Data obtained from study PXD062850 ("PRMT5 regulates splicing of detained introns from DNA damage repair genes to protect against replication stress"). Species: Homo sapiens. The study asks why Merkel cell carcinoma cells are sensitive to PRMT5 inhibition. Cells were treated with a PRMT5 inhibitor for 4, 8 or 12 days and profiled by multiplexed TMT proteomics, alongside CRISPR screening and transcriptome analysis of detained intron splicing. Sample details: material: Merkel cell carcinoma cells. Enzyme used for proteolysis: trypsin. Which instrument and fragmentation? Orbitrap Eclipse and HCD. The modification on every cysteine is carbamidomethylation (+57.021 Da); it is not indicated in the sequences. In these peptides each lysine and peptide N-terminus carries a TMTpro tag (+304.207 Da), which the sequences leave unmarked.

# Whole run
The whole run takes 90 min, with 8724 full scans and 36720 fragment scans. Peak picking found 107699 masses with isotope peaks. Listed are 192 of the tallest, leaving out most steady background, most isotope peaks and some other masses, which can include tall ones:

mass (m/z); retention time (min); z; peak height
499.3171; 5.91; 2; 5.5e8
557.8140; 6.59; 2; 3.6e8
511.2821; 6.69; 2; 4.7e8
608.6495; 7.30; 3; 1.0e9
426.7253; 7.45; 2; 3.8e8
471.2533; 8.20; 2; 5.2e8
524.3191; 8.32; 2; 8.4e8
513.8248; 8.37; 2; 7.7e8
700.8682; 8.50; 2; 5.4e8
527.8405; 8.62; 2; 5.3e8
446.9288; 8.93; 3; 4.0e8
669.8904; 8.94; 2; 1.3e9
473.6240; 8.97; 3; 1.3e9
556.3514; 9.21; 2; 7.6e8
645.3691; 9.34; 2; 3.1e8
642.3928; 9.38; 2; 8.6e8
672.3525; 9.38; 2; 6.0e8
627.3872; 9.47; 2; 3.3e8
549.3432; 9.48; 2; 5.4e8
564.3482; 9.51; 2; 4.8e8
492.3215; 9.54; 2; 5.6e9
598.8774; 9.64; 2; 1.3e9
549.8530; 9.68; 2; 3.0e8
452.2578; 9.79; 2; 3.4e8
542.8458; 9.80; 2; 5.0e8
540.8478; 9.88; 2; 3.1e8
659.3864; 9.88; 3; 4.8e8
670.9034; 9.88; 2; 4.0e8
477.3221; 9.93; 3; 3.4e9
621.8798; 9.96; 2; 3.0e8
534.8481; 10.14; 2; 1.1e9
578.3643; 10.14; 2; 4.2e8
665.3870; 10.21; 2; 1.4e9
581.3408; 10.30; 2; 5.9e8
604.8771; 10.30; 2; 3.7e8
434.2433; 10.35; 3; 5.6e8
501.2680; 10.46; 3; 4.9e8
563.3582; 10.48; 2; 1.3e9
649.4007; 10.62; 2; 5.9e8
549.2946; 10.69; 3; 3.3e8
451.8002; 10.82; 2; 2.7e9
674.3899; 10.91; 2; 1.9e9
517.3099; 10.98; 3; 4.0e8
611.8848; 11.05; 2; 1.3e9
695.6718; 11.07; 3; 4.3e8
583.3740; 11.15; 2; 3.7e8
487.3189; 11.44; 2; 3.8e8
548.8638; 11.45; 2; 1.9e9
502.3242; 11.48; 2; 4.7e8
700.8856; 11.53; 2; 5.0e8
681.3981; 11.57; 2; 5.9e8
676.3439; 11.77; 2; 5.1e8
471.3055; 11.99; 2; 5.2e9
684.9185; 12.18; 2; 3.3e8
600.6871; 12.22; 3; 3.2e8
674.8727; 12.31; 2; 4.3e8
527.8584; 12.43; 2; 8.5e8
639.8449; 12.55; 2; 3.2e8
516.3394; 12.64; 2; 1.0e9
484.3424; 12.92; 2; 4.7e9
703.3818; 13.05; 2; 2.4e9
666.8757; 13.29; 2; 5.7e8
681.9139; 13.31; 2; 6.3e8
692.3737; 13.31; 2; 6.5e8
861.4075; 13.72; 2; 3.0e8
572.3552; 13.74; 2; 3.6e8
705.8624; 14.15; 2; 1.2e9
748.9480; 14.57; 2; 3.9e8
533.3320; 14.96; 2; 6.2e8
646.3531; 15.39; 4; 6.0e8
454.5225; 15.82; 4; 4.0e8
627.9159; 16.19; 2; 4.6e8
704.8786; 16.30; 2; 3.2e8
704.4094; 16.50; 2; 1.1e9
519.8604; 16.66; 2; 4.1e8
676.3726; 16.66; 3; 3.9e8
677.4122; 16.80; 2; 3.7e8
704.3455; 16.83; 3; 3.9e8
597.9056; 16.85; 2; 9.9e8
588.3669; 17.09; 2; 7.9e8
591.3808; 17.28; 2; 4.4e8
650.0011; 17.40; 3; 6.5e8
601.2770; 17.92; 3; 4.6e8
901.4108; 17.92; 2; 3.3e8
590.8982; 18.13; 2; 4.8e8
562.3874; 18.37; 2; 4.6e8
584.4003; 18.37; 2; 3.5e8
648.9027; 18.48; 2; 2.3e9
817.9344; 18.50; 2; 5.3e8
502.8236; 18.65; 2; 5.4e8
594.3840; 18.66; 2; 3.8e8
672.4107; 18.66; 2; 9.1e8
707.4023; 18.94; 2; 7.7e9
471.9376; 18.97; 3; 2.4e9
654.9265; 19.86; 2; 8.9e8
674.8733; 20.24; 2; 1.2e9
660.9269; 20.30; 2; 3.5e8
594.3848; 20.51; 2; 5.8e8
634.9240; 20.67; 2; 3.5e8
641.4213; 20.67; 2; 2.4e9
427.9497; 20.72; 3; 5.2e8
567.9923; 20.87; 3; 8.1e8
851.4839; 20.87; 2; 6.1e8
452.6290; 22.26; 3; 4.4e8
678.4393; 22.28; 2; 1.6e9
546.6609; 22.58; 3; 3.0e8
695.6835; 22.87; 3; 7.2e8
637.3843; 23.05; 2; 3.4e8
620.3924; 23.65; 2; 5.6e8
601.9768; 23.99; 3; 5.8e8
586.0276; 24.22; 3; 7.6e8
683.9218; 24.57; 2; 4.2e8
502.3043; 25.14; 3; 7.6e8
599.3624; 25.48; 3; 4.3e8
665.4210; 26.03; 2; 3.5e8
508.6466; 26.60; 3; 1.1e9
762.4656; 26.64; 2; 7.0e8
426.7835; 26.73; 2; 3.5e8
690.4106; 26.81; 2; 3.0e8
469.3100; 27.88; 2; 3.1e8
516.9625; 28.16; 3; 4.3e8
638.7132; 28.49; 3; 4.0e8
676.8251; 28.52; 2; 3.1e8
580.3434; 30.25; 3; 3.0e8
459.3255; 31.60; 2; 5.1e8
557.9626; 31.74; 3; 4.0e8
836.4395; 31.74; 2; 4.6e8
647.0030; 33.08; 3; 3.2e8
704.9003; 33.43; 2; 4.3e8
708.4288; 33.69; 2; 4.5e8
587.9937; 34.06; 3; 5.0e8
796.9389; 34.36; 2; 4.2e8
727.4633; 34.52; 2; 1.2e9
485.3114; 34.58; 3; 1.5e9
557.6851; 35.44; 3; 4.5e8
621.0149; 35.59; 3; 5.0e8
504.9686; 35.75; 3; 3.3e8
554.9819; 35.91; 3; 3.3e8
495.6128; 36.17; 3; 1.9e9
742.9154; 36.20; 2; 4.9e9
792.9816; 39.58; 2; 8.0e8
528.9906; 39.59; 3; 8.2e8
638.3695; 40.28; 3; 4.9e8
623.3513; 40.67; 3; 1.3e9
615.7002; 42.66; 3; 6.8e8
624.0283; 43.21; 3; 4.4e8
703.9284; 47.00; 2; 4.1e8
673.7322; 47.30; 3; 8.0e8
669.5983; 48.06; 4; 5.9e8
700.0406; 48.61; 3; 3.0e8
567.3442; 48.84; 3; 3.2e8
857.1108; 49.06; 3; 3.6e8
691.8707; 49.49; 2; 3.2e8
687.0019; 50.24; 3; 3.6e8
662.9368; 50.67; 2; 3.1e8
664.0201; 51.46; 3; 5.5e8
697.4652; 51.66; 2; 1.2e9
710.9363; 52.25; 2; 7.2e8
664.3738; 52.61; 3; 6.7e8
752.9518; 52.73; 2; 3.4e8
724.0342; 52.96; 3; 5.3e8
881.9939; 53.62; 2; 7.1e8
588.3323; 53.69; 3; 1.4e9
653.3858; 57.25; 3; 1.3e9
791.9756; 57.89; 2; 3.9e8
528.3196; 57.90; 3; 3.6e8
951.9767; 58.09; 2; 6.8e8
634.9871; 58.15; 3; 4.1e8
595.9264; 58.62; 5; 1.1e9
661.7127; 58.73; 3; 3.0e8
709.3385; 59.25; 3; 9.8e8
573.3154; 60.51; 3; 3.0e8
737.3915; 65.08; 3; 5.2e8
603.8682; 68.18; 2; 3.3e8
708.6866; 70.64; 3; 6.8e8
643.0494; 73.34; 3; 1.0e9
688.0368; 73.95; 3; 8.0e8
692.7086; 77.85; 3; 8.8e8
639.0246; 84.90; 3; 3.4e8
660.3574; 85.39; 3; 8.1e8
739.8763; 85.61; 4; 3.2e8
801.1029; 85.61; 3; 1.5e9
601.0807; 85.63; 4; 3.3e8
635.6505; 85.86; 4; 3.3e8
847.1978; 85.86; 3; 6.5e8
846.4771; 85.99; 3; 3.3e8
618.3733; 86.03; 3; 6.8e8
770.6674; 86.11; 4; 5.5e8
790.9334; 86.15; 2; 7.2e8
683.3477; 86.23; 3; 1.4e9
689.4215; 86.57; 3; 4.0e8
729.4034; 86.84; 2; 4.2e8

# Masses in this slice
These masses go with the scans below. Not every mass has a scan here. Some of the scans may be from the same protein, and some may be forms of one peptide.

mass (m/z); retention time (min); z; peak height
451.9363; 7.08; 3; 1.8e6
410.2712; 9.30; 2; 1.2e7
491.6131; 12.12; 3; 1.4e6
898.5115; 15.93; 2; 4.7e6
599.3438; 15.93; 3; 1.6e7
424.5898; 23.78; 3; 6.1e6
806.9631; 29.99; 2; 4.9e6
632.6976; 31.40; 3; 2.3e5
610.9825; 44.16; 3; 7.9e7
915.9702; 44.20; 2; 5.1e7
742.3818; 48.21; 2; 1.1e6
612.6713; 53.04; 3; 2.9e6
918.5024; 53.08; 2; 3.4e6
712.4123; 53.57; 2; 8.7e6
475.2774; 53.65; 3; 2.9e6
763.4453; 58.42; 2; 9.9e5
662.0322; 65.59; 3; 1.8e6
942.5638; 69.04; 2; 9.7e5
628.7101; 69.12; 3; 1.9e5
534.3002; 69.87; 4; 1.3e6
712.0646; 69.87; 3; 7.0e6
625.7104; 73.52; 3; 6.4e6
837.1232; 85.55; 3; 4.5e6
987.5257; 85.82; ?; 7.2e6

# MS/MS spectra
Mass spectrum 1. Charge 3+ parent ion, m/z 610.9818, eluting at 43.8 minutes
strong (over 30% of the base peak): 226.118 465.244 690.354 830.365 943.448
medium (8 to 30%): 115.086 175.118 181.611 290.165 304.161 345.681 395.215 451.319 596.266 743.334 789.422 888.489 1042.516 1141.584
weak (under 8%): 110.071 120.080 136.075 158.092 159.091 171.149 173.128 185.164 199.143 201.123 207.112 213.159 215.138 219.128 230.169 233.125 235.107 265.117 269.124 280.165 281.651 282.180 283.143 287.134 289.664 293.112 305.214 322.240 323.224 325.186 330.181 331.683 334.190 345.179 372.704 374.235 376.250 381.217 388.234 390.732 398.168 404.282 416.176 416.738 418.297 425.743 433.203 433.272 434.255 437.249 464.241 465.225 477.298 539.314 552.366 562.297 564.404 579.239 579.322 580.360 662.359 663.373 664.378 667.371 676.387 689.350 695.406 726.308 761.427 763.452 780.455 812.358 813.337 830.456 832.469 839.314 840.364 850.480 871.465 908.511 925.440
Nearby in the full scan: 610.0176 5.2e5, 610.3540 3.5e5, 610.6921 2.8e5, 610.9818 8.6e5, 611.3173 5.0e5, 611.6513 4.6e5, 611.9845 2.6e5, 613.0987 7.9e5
Marked peaks: {"175.118": "y1 +R", "304.161": "y2 +E", "433.203": "y3 +E", "596.266": "y4 +Y", "743.334": "y5 +F", "830.365": "y6 +S", "943.448": "y7 +I", "1042.516": "y8 +V", "1141.584": "y9 +V", "465.244": "b1 +C", "562.297": "b2 +P", "690.354": "b3 +Q", "789.422": "b4 +V", "888.489": "b5 +V", "158.092": "y1-NH3", "287.134": "y2-NH3", "416.176": "y3-NH3", "579.239": "y4-NH3", "726.308": "y5-NH3", "812.358": "y6-H2O", "813.337": "y6-NH3", "925.440": "y7-H2O", "871.465": "b5-NH3", "437.249": "a1", "662.359": "a3", "761.427": "a4", "171.149": "int(VV-CO)", "173.128": "int(IS-CO)", "185.164": "int(VI-CO)", "199.143": "int(VV)", "201.123": "int(IS)", "207.112": "int(SF-CO)", "213.159": "int(VI)", "226.118": "int(PQ)", "235.107": "int(SF)", "265.117": "int(YE-CO)", "293.112": "int(YE)", "325.186": "int(PQV)", "398.168": "int(SFY)", "120.080": "imm F", "136.075": "imm Y", "305.214": "intact tag"}
Interpretation: CPQVVISFYEER (0.99)

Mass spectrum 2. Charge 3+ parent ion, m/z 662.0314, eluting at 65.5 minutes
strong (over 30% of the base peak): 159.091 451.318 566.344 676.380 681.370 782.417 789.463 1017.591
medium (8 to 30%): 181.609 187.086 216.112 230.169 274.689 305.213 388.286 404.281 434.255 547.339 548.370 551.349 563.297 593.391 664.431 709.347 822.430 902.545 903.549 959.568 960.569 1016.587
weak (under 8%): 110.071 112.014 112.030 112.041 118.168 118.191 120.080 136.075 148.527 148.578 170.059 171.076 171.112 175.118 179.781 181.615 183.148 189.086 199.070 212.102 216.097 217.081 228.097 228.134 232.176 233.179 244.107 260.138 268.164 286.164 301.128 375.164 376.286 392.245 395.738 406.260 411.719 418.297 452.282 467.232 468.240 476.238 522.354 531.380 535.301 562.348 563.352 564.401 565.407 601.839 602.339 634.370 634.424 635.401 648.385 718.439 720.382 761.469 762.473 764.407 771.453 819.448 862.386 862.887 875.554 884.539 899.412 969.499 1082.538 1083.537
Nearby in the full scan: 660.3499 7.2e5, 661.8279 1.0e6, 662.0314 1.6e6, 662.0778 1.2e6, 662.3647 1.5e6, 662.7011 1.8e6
Marked peaks: {"451.318": "y1 +K", "566.344": "y2 +D", "681.370": "y3 +D", "782.417": "y4 +T", "1082.538": "y7 +GGW", "434.255": "b1 +E", "547.339": "b2 +L", "676.380": "b3 +E", "789.463": "b4 +L", "902.545": "b5 +L", "959.568": "b6 +G", "1016.587": "b7 +G", "764.407": "y4-H2O", "476.238": "y5-NH3++", "771.453": "b4-H2O", "884.539": "b5-H2O", "406.260": "a1", "648.385": "a3", "761.469": "a4", "171.112": "int(LG)", "189.086": "int(TD-CO)", "199.070": "int(TD-H2O)", "216.112": "int(GW-CO)", "217.081": "int(TD)", "228.134": "int(LGG)", "244.107": "int(GW)", "301.128": "int(GGW)", "159.091": "imm W", "305.213": "intact tag", "903.549": "b5 isotope"}
Interpretation: ELELLGGWTDDK (0.99)

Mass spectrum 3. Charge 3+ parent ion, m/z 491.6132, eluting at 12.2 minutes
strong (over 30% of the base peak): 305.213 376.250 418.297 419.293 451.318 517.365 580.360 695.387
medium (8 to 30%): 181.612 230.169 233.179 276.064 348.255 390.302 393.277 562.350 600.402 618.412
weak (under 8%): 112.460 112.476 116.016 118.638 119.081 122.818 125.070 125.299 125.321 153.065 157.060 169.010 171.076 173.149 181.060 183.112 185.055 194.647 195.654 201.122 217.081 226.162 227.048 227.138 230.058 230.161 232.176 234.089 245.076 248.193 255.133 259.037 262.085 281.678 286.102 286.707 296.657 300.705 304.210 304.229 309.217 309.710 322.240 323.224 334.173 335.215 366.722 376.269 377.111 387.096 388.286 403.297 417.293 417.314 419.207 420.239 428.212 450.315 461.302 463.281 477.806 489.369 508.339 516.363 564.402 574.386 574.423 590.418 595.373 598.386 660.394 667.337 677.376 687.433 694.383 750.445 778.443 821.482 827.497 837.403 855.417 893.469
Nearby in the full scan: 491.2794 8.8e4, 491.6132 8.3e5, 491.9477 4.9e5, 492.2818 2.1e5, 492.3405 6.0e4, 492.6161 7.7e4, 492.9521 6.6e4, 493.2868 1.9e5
Marked peaks: {"451.318": "y1 +K", "226.162": "y1++", "580.360": "y2 +E", "695.387": "y3 +D", "855.417": "y4 +C", "428.212": "y4++", "418.297": "b1 +I", "517.365": "b2 +V", "618.412": "b3 +T", "778.443": "b4 +C", "893.469": "b5 +D", "562.350": "y2-H2O", "281.678": "y2-H2O++", "677.376": "y3-H2O", "837.403": "y4-H2O", "419.207": "y4-H2O++", "600.402": "b3-H2O", "390.302": "a1", "489.369": "a2", "590.418": "a3", "750.445": "a4", "183.112": "int(VT-H2O)", "201.122": "int(VT)", "217.081": "int(DE-CO)", "234.089": "int(TC-CO)", "245.076": "int(DE)", "262.085": "int(TC)", "276.064": "int(CD)", "377.111": "int(TCD)", "305.213": "intact tag"}
Interpretation: IVTCDEK (0.99)

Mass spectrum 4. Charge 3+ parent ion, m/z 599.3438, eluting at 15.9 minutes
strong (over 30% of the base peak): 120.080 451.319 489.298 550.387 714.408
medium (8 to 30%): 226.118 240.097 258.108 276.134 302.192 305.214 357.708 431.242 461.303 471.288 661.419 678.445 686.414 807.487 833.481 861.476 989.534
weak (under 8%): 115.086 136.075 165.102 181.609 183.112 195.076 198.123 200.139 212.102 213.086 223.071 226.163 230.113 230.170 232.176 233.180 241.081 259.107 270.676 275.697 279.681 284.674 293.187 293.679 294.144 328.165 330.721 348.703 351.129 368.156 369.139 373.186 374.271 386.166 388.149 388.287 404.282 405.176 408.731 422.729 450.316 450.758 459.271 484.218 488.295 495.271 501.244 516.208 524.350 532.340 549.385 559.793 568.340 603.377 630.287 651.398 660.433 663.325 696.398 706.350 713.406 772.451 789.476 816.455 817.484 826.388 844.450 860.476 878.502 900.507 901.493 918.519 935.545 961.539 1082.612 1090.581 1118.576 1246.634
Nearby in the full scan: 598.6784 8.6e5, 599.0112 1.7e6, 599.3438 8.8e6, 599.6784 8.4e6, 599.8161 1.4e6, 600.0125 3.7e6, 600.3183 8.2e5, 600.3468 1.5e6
Marked peaks: {"451.319": "y1 +K", "226.163": "y1++", "550.387": "y2 +V", "275.697": "y2++", "678.445": "y3 +Q", "807.487": "y4 +E", "935.545": "y5 +Q", "1082.612": "y6 +F", "489.298": "b2 +PS", "714.408": "b4 +PQ", "861.476": "b5 +F", "989.534": "b6 +Q", "1118.576": "b7 +E", "1246.634": "b8 +Q", "660.433": "y3-H2O", "661.419": "y3-NH3", "789.476": "y4-H2O", "918.519": "y5-NH3", "459.271": "y5-H2O++", "471.288": "b2-H2O", "568.340": "b3-H2O", "696.398": "b4-H2O", "844.450": "b5-NH3", "374.271": "a1", "461.303": "a2", "686.414": "a4", "833.481": "a5", "961.539": "a6", "1090.581": "a7", "198.123": "int(PQ-CO)", "226.118": "int(PQ)", "230.113": "int(QE-CO)", "240.097": "int(QE-H2O)", "258.108": "int(QE)", "276.134": "int(QF)", "368.156": "int(QEQ-H2O)", "373.186": "int(PQF)", "386.166": "int(QEQ)", "405.176": "int(FQE)", "501.244": "int(PQFQ)", "630.287": "int(PQFQE)", "120.080": "imm F", "305.214": "intact tag"}
Interpretation: PSPQFQEQVK (0.99)

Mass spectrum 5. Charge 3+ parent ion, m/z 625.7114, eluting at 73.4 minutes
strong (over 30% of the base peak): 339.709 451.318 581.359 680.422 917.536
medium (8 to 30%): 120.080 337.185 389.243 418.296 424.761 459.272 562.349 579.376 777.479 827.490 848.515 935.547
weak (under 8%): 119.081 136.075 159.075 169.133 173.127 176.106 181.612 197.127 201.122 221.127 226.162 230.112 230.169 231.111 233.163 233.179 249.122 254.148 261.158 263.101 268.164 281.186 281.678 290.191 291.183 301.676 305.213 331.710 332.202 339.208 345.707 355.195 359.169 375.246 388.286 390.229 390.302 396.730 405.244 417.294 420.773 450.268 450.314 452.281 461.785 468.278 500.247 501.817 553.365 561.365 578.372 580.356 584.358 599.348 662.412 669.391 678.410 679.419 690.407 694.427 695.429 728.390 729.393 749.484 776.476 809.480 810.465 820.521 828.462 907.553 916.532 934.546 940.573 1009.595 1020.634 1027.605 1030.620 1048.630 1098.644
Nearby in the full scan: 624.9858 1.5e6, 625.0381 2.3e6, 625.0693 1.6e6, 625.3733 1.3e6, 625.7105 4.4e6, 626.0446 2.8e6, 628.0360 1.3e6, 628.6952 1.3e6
Marked peaks: {"451.318": "y1 +K", "226.162": "y1++", "579.376": "y2 +Q", "290.191": "y2++", "680.422": "y3 +T", "827.490": "y4 +F", "940.573": "y5 +L", "1027.605": "y6 +S", "1098.644": "y7 +A", "418.296": "b1 +L", "581.359": "b2 +Y", "678.410": "b3 +P", "777.479": "b4 +V", "848.515": "b5 +A", "935.547": "b6 +S", "1048.630": "b7 +L", "561.365": "y2-H2O", "562.349": "y2-NH3", "281.678": "y2-NH3++", "662.412": "y3-H2O", "331.710": "y3-H2O++", "332.202": "y3-NH3++", "809.480": "y4-H2O", "810.465": "y4-NH3", "405.244": "y4-H2O++", "461.785": "y5-H2O++", "1009.595": "y6-H2O", "917.536": "b6-H2O", "1030.620": "b7-H2O", "390.302": "a1", "553.365": "a2", "749.484": "a4", "820.521": "a5", "907.553": "a6", "1020.634": "a7", "159.075": "int(AS)", "169.133": "int(PV-CO)", "173.127": "int(SL-CO)", "197.127": "int(PV)", "201.122": "int(SL)", "221.127": "int(FT-CO)", "230.112": "int(TQ)", "231.111": "int(FT-H2O)", "233.163": "int(LF-CO)", "249.122": "int(FT)", "261.158": "int(LF)", "268.164": "int(PVA)", "355.195": "int(PVAS)", "468.278": "int(PVASL)", "120.080": "imm F", "136.075": "imm Y", "305.213": "intact tag"}
Interpretation: LYPVASLFTQK (0.99)

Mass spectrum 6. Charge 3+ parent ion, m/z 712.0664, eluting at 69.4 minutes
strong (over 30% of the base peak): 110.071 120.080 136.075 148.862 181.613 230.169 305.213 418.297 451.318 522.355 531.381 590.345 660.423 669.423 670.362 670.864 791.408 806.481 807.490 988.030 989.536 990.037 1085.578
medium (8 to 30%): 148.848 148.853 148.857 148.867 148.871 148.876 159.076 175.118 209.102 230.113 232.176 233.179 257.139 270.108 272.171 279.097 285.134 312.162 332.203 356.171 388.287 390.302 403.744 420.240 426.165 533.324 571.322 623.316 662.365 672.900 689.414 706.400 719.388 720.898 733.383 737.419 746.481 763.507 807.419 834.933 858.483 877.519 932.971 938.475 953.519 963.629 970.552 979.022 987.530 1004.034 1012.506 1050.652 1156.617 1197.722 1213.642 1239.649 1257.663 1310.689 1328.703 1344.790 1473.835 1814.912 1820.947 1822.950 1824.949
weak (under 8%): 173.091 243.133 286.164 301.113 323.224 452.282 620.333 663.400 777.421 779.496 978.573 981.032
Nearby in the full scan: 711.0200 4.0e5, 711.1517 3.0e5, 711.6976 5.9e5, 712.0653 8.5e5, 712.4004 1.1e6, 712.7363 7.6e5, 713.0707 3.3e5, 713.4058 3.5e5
Marked peaks: {"451.318": "y1 +K", "522.355": "y2 +A", "669.423": "y3 +F", "806.481": "y4 +H", "403.744": "y4++", "877.519": "y5 +A", "978.573": "y6 +T", "418.297": "b1 +L", "531.381": "b2 +L", "660.423": "b3 +E", "807.490": "b4 +F", "970.552": "b5 +Y", "1085.578": "b6 +D", "1156.617": "b7 +A", "1257.663": "b8 +T", "1328.703": "b9 +A", "733.383": "b10++ +H", "1239.649": "b8-H2O", "1310.689": "b9-H2O", "390.302": "a1", "779.496": "a4", "173.091": "int(AT)", "209.102": "int(AH)", "243.133": "int(LE)", "257.139": "int(HF-CO)", "279.097": "int(YD)", "285.134": "int(HF)", "356.171": "int(AHF)", "426.165": "int(FYD)", "110.071": "imm H", "120.080": "imm F", "136.075": "imm Y", "305.213": "intact tag"}
Interpretation: LLEFYDATAHFAK (0.99)

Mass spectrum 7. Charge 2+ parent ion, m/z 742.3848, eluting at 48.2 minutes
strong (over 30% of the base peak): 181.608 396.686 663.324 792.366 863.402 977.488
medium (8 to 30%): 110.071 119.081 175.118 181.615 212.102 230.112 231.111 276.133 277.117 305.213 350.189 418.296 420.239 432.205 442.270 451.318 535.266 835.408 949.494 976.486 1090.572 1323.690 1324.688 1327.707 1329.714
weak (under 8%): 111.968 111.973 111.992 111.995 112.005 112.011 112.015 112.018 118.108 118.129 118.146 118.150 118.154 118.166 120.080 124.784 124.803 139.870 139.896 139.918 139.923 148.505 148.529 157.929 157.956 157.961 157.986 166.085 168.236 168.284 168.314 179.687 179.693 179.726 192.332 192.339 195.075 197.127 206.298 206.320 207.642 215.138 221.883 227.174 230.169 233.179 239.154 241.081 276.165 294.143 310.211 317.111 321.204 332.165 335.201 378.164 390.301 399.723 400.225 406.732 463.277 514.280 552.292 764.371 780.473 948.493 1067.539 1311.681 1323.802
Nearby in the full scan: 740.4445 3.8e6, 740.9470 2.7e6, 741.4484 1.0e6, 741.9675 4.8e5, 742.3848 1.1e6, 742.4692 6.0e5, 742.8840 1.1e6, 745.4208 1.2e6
Marked peaks: {"166.085": "y1 +F", "294.143": "y2 +Q", "949.494": "y8", "420.239": "b1 +D", "535.266": "b2 +D", "663.324": "b3 +Q", "792.366": "b4 +E", "863.402": "b5 +A", "976.486": "b6 +I", "276.133": "y2-H2O", "277.117": "y2-NH3", "378.164": "y3-NH3", "764.371": "a4", "835.408": "a5", "948.493": "a6", "120.080": "imm F", "305.213": "intact tag"}
Interpretation: DDQEAILTQF (0.99)

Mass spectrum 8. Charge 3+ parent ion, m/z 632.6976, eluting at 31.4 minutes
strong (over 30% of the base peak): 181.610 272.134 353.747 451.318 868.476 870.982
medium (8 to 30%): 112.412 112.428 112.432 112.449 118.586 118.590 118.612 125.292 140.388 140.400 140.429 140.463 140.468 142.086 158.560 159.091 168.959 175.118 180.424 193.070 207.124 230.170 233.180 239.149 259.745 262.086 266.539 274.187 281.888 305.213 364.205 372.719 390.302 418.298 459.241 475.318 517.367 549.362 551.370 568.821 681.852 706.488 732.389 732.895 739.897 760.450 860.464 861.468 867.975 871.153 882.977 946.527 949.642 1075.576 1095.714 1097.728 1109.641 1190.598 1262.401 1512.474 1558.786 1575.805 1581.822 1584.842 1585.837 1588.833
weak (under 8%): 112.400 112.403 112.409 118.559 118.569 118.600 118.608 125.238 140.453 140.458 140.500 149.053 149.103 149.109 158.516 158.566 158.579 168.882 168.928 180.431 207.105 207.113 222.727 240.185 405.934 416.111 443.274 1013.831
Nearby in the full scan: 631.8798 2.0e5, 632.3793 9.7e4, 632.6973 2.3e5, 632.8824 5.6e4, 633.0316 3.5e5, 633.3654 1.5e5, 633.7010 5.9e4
Marked peaks: {"451.318": "y1 +K", "706.488": "y3 +VR", "353.747": "y3++", "568.821": "y6++ +WED", "739.897": "y9++ +VNE", "418.298": "b1 +I", "517.367": "b2 +V", "760.450": "b4 +NE", "946.527": "b5 +W", "1075.576": "b6 +E", "1190.598": "b7 +D", "681.852": "y8-NH3++", "390.302": "a1", "159.091": "imm W", "305.213": "intact tag"}
Interpretation: IVNEWEDVRK (0.99)

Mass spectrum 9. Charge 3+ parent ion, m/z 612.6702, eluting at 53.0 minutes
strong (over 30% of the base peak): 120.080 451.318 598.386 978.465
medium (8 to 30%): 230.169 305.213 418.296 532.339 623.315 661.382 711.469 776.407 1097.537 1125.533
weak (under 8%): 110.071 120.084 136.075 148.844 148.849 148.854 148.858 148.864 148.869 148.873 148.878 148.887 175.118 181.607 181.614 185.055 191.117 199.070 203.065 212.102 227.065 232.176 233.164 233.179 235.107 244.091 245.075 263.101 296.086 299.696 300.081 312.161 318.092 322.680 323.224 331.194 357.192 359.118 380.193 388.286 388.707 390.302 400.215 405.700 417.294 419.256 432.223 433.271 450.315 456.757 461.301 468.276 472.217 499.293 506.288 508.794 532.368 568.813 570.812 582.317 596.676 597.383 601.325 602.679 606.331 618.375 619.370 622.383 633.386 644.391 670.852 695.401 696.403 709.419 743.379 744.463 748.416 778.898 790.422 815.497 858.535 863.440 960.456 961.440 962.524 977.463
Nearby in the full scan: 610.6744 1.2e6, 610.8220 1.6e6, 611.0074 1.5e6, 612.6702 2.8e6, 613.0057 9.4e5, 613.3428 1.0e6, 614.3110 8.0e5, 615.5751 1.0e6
Marked peaks: {"451.318": "y1 +K", "598.386": "y2 +F", "299.696": "y2++", "711.469": "y3 +I", "858.535": "y4 +F", "418.296": "b1 +L", "532.339": "b2 +N", "661.382": "b3 +E", "776.407": "b4 +D", "863.440": "b5 +S", "978.465": "b6 +D", "1125.533": "b7 +F", "960.456": "b6-H2O", "961.440": "b6-NH3", "390.302": "a1", "633.386": "a3", "748.416": "a4", "1097.537": "a7", "185.055": "int(DS-H2O)", "203.065": "int(DS)", "227.065": "int(ED-H2O)", "235.107": "int(DF-CO)", "244.091": "int(NE)", "245.075": "int(ED)", "263.101": "int(DF)", "300.081": "int(DSD-H2O)", "318.092": "int(DSD)", "359.118": "int(NED)", "120.080": "imm F", "305.213": "intact tag"}
Interpretation: LNEDSDFIFK (0.99)

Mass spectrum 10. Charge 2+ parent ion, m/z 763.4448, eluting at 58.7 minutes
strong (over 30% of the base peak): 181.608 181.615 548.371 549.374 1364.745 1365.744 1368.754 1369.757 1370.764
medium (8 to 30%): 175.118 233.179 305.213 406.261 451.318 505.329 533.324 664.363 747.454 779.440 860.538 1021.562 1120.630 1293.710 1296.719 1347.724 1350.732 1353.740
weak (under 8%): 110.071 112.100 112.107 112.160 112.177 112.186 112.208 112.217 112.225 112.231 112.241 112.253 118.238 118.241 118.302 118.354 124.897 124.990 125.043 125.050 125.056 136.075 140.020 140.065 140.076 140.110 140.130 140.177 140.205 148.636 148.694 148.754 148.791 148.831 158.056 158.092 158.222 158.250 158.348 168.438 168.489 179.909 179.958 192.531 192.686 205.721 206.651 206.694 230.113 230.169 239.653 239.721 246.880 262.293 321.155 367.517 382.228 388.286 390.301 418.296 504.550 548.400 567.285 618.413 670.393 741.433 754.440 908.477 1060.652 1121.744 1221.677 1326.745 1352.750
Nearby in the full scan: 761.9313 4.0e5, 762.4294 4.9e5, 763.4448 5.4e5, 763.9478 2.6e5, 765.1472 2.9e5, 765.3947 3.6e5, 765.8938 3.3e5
Marked peaks: {"175.118": "y1 +R", "567.285": "y4 +TQY", "779.440": "y6 +LV", "908.477": "y7 +E", "1021.562": "y8 +L", "1120.630": "y9 +V", "406.261": "b1 +T", "505.329": "b2 +V", "618.413": "b3 +L", "747.454": "b4 +E", "860.538": "b5 +L", "1060.652": "b7 +VT", "158.092": "y1-NH3", "321.155": "y2-NH3", "754.440": "p-H2O++", "136.075": "imm Y", "305.213": "intact tag"}
Interpretation: TVLELVTQYR (0.99)

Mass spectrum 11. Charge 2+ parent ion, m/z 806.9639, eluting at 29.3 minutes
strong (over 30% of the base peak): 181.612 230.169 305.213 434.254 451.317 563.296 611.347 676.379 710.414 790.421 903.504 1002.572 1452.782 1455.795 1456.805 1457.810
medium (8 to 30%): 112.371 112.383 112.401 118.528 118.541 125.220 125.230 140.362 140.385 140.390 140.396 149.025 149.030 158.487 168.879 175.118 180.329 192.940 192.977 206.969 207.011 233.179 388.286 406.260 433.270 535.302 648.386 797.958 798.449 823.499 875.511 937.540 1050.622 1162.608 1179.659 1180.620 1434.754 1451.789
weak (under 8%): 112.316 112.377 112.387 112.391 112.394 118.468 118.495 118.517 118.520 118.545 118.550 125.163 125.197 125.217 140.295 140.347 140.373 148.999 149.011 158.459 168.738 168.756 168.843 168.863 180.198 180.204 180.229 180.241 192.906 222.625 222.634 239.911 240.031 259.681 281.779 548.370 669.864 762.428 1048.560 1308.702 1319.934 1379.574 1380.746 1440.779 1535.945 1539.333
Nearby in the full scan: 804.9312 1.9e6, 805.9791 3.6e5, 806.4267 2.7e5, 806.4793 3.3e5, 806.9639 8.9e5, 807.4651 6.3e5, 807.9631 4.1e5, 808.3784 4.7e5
Marked peaks: {"451.317": "y1 +K", "611.347": "y2 +C", "710.414": "y3 +V", "823.499": "y4 +L", "937.540": "y5 +N", "1050.622": "y6 +L", "1179.659": "y7 +E", "434.254": "b1 +E", "563.296": "b2 +E", "676.379": "b3 +L", "790.421": "b4 +N", "903.504": "b5 +L", "1002.572": "b6 +V", "1162.608": "b7 +C", "406.260": "a1", "535.302": "a2", "648.386": "a3", "762.428": "a4", "875.511": "a5", "797.958": "p-H2O++", "798.449": "p-NH3++", "305.213": "intact tag"}
Interpretation: EELNLVCK (0.99)

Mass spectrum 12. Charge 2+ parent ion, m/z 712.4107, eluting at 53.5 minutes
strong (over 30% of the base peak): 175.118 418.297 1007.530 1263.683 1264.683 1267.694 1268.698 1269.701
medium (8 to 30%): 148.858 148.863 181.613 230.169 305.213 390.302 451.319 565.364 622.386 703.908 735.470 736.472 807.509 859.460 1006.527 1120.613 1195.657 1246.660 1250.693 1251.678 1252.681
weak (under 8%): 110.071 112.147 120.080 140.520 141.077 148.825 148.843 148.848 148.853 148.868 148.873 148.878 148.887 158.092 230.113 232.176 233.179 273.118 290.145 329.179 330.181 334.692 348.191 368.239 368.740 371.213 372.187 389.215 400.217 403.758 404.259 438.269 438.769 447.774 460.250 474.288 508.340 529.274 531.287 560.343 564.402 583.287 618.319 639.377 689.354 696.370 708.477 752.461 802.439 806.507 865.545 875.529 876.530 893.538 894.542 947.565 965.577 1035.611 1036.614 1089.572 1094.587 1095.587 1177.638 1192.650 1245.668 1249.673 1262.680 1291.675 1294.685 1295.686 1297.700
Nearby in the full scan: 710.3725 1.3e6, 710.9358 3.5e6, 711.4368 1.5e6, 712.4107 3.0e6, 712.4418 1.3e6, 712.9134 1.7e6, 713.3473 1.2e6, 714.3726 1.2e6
Marked peaks: {"175.118": "y1 +R", "290.145": "y2 +D", "389.215": "y3 +V", "460.250": "y4 +A", "531.287": "y5 +A", "618.319": "y6 +S", "689.354": "y7 +A", "802.439": "y8 +L", "859.460": "y9 +G", "1006.527": "y10 +F", "418.297": "b1 +L", "565.364": "b2 +F", "622.386": "b3 +G", "735.470": "b4 +L", "806.507": "b5 +A", "893.538": "b6 +S", "1035.611": "b8 +AA", "158.092": "y1-NH3", "273.118": "y2-NH3", "372.187": "y3-NH3", "875.529": "b6-H2O", "390.302": "a1", "865.545": "a6", "230.113": "int(ASA)", "329.179": "int(GLAS)", "120.080": "imm F", "305.213": "intact tag"}
Interpretation: LFGLASAAVDR (0.99)

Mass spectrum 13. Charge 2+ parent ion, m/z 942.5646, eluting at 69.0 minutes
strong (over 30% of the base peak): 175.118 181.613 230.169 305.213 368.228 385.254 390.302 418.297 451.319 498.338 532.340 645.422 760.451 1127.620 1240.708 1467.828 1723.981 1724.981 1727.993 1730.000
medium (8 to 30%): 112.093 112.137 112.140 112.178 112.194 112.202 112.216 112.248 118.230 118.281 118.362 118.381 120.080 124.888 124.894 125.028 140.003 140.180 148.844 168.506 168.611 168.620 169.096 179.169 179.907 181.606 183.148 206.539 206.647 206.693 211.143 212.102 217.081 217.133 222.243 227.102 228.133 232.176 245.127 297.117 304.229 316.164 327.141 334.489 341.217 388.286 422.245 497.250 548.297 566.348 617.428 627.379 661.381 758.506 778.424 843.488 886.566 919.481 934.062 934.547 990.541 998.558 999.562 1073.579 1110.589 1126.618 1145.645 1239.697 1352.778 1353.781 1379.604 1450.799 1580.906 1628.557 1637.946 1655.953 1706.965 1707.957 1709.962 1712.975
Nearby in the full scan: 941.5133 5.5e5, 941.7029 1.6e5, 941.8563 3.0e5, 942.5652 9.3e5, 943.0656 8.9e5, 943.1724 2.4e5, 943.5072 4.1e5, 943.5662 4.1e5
Marked peaks: {"175.118": "y1 +R", "385.254": "y3 +PL", "498.338": "y4 +L", "627.379": "y5 +E", "998.558": "y9", "1126.618": "y10 +Q", "1239.697": "y11 +L", "1352.778": "y12 +L", "418.297": "b1 +L", "532.340": "b2 +N", "645.422": "b3 +L", "758.506": "b4 +L", "886.566": "b5 +Q", "368.228": "y3-NH3", "1240.708": "b9-NH3", "390.302": "a1", "617.428": "a3", "341.217": "int(NLL)", "305.213": "intact tag", "999.562": "y9 isotope"}
Interpretation: LNLLQGQVSELPLR (0.99)
Apparently also in the isolation window: NEIVTETSPFAPAFLQPDDK/3 at m/z 943.17, with y1 451.319, b2 548.297, y2 566.348, b3 661.381, b4 760.451, y4 778.424, b6 990.541

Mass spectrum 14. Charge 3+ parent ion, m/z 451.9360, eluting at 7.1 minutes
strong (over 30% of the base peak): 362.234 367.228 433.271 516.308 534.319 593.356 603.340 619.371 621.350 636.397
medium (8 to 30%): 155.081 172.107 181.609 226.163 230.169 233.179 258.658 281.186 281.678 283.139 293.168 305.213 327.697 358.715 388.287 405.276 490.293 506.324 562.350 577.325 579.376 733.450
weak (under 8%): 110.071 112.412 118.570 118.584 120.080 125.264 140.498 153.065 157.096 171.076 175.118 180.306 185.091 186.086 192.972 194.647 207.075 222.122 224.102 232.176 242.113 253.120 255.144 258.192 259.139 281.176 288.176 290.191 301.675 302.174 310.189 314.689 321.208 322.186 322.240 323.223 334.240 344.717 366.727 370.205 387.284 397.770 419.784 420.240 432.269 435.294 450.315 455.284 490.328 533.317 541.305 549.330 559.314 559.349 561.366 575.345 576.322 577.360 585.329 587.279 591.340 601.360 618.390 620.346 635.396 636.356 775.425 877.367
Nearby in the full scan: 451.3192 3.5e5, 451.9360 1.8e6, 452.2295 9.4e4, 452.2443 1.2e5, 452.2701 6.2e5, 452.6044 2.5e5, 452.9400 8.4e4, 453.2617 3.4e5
Marked peaks: {"226.163": "y1++ +K", "579.376": "y2 +Q", "290.191": "y2++", "636.397": "y3 +G", "733.450": "y4 +P", "367.228": "y4++", "362.234": "b1 +G", "433.271": "b2 +A", "534.319": "b3 +T", "621.350": "b4 +S", "775.425": "b6 +PG", "561.366": "y2-H2O", "562.350": "y2-NH3", "281.678": "y2-NH3++", "618.390": "y3-H2O", "619.371": "y3-NH3", "310.189": "y3-NH3++", "358.715": "y4-NH3++", "516.308": "b3-H2O", "603.340": "b4-H2O", "334.240": "a1", "405.276": "a2", "506.324": "a3", "593.356": "a4", "155.081": "int(PG)", "157.096": "int(SP-CO)", "185.091": "int(SP)", "186.086": "int(GQ)", "224.102": "int(SPG-H2O)", "242.113": "int(SPG)", "283.139": "int(PGQ)", "305.213": "intact tag"}
Interpretation: GATSPGQK (0.99)

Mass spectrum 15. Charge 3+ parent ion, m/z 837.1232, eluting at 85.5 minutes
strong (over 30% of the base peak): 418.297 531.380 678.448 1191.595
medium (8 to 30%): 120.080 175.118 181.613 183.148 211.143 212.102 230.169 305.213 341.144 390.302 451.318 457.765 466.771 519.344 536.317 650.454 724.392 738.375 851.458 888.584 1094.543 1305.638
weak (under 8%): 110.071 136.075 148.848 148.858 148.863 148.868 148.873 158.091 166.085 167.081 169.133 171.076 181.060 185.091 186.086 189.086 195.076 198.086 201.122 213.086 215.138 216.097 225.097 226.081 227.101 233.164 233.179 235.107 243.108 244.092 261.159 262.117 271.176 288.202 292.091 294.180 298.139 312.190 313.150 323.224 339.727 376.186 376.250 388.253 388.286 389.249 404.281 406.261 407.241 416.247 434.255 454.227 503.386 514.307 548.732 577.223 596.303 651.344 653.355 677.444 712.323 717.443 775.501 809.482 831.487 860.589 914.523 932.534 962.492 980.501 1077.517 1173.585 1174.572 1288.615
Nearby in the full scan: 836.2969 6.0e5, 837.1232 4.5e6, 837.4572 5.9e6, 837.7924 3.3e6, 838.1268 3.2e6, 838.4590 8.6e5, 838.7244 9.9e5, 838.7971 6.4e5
Marked peaks: {"175.118": "y1 +R", "288.202": "y2 +L", "389.249": "y3 +T", "536.317": "y4 +F", "651.344": "y5 +D", "738.375": "y6 +S", "851.458": "y7 +L", "980.501": "y8 +E", "1094.543": "y9 +N", "1191.595": "y10 +P", "596.303": "y10++", "1305.638": "y11 +N", "418.297": "b1 +L", "531.380": "b2 +I", "678.448": "b3 +F", "775.501": "b4 +P", "888.584": "b5 +I", "158.091": "y1-NH3", "271.176": "y2-NH3", "962.492": "y8-H2O", "1077.517": "y9-NH3", "1173.585": "y10-H2O", "1174.572": "y10-NH3", "1288.615": "y11-NH3", "390.302": "a1", "503.386": "a2", "650.454": "a3", "860.589": "a5", "171.076": "int(TS-H2O)", "183.148": "int(PI-CO)", "189.086": "int(TS)", "198.086": "int(SQ-H2O)", "201.122": "int(LS)", "211.143": "int(PI)", "212.102": "int(NP)", "215.138": "int(IT)", "216.097": "int(SQ)", "226.081": "int(NE-H2O)", "233.164": "int(IF-CO)", "243.108": "int(QN)", "244.092": "int(NE)", "261.159": "int(IF)", "294.180": "int(PIT-H2O)", "312.190": "int(PIT)", "341.144": "int(PNE)", "454.227": "int(PNEL)", "120.080": "imm F", "305.213": "intact tag"}
Interpretation: LIFPITSQNPNELSDFTLR (0.99)

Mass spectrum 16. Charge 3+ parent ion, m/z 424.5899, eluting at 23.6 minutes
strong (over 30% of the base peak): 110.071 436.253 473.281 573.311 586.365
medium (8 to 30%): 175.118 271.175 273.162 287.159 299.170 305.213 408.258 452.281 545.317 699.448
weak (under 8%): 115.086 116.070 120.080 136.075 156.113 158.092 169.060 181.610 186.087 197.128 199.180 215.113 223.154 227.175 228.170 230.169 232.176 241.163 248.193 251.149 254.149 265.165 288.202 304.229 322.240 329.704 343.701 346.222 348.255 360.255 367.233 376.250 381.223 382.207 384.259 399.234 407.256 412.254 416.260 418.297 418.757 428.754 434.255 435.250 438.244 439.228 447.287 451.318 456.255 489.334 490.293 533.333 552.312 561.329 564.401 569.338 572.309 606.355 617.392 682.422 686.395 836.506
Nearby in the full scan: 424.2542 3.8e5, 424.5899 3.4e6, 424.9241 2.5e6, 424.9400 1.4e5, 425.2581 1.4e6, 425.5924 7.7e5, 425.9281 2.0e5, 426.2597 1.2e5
Marked peaks: {"175.118": "y1 +R", "288.202": "y2 +L", "416.260": "y3 +Q", "473.281": "y4 +G", "586.365": "y5 +L", "699.448": "y6 +L", "836.506": "y7 +H", "418.757": "y7++", "436.253": "b1 +M", "573.311": "b2 +H", "287.159": "b2++", "686.395": "b3 +L", "343.701": "b3++", "428.754": "b5++ +LG", "158.092": "y1-NH3", "271.175": "y2-NH3", "399.234": "y3-NH3", "456.255": "y4-NH3", "569.338": "y5-NH3", "682.422": "y6-NH3", "408.258": "a1", "545.317": "a2", "186.087": "int(GQ)", "199.180": "int(LL-CO)", "223.154": "int(HL-CO)", "227.175": "int(LL)", "251.149": "int(HL)", "299.170": "int(LGQ)", "412.254": "int(LLGQ)", "110.071": "imm H", "305.213": "intact tag"}
Interpretation: MHLLGQLR (0.99)

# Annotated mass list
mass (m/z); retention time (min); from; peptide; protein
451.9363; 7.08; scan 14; GATSPGQK; WDR43
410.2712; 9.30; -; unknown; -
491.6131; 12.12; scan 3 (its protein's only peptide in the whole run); IVTCDEK; SETMAR (rests on one peptide)
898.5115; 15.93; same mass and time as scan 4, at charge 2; PSPQFQEQVK; OAS3
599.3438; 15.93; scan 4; PSPQFQEQVK; OAS3
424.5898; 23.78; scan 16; MHLLGQLR; OAS3
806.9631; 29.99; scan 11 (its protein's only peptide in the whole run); EELNLVCK; RPUSD4 (rests on one peptide)
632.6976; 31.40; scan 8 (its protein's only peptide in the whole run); IVNEWEDVRK; EVI5 (rests on one peptide)
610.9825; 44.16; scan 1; CPQVVISFYEER; CBX1
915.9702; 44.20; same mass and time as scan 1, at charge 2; CPQVVISFYEER; CBX1
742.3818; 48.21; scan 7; DDQEAILTQF; SH3BP4
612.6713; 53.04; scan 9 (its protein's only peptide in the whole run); LNEDSDFIFK; MEF2A (rests on one peptide)
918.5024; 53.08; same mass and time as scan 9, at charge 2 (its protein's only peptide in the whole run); LNEDSDFIFK; MEF2A (rests on one peptide)
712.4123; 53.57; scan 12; LFGLASAAVDR; COG7
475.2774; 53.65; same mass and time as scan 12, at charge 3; LFGLASAAVDR; COG7
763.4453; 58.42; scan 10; TVLELVTQYR; OAS3
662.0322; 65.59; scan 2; ELELLGGWTDDK; SH3BP4
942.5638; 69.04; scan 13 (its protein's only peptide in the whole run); LNLLQGQVSELPLR; MRNIP (rests on one peptide)
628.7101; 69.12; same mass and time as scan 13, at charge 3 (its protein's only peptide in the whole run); LNLLQGQVSELPLR; MRNIP (rests on one peptide)
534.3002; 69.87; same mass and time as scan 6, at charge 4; LLEFYDATAHFAK; COG7
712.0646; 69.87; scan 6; LLEFYDATAHFAK; COG7
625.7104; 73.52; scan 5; LYPVASLFTQK; PDPR
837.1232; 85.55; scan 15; LIFPITSQNPNELSDFTLR; SH3BP4
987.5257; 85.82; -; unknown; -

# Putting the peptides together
- Scans 2, 7 and 15: 3 peptides of SH3 domain-binding protein 4 (SH3BP4, Q9P0V3). These scans cover residues 138-149, 572-590 and 595-604 of its 963 residues.
- Scans 4, 10 and 16: 3 peptides of 2'-5'-oligoadenylate synthase 3 (OAS3, Q9Y6K5). These scans cover residues 426-435, 685-692 and 997-1006 of its 1087 residues.
- Scans 6 and 12: 2 peptides of Conserved oligomeric Golgi complex subunit 7 (COG7, P83436). These scans cover residues 314-326 and 398-408 of its 770 residues.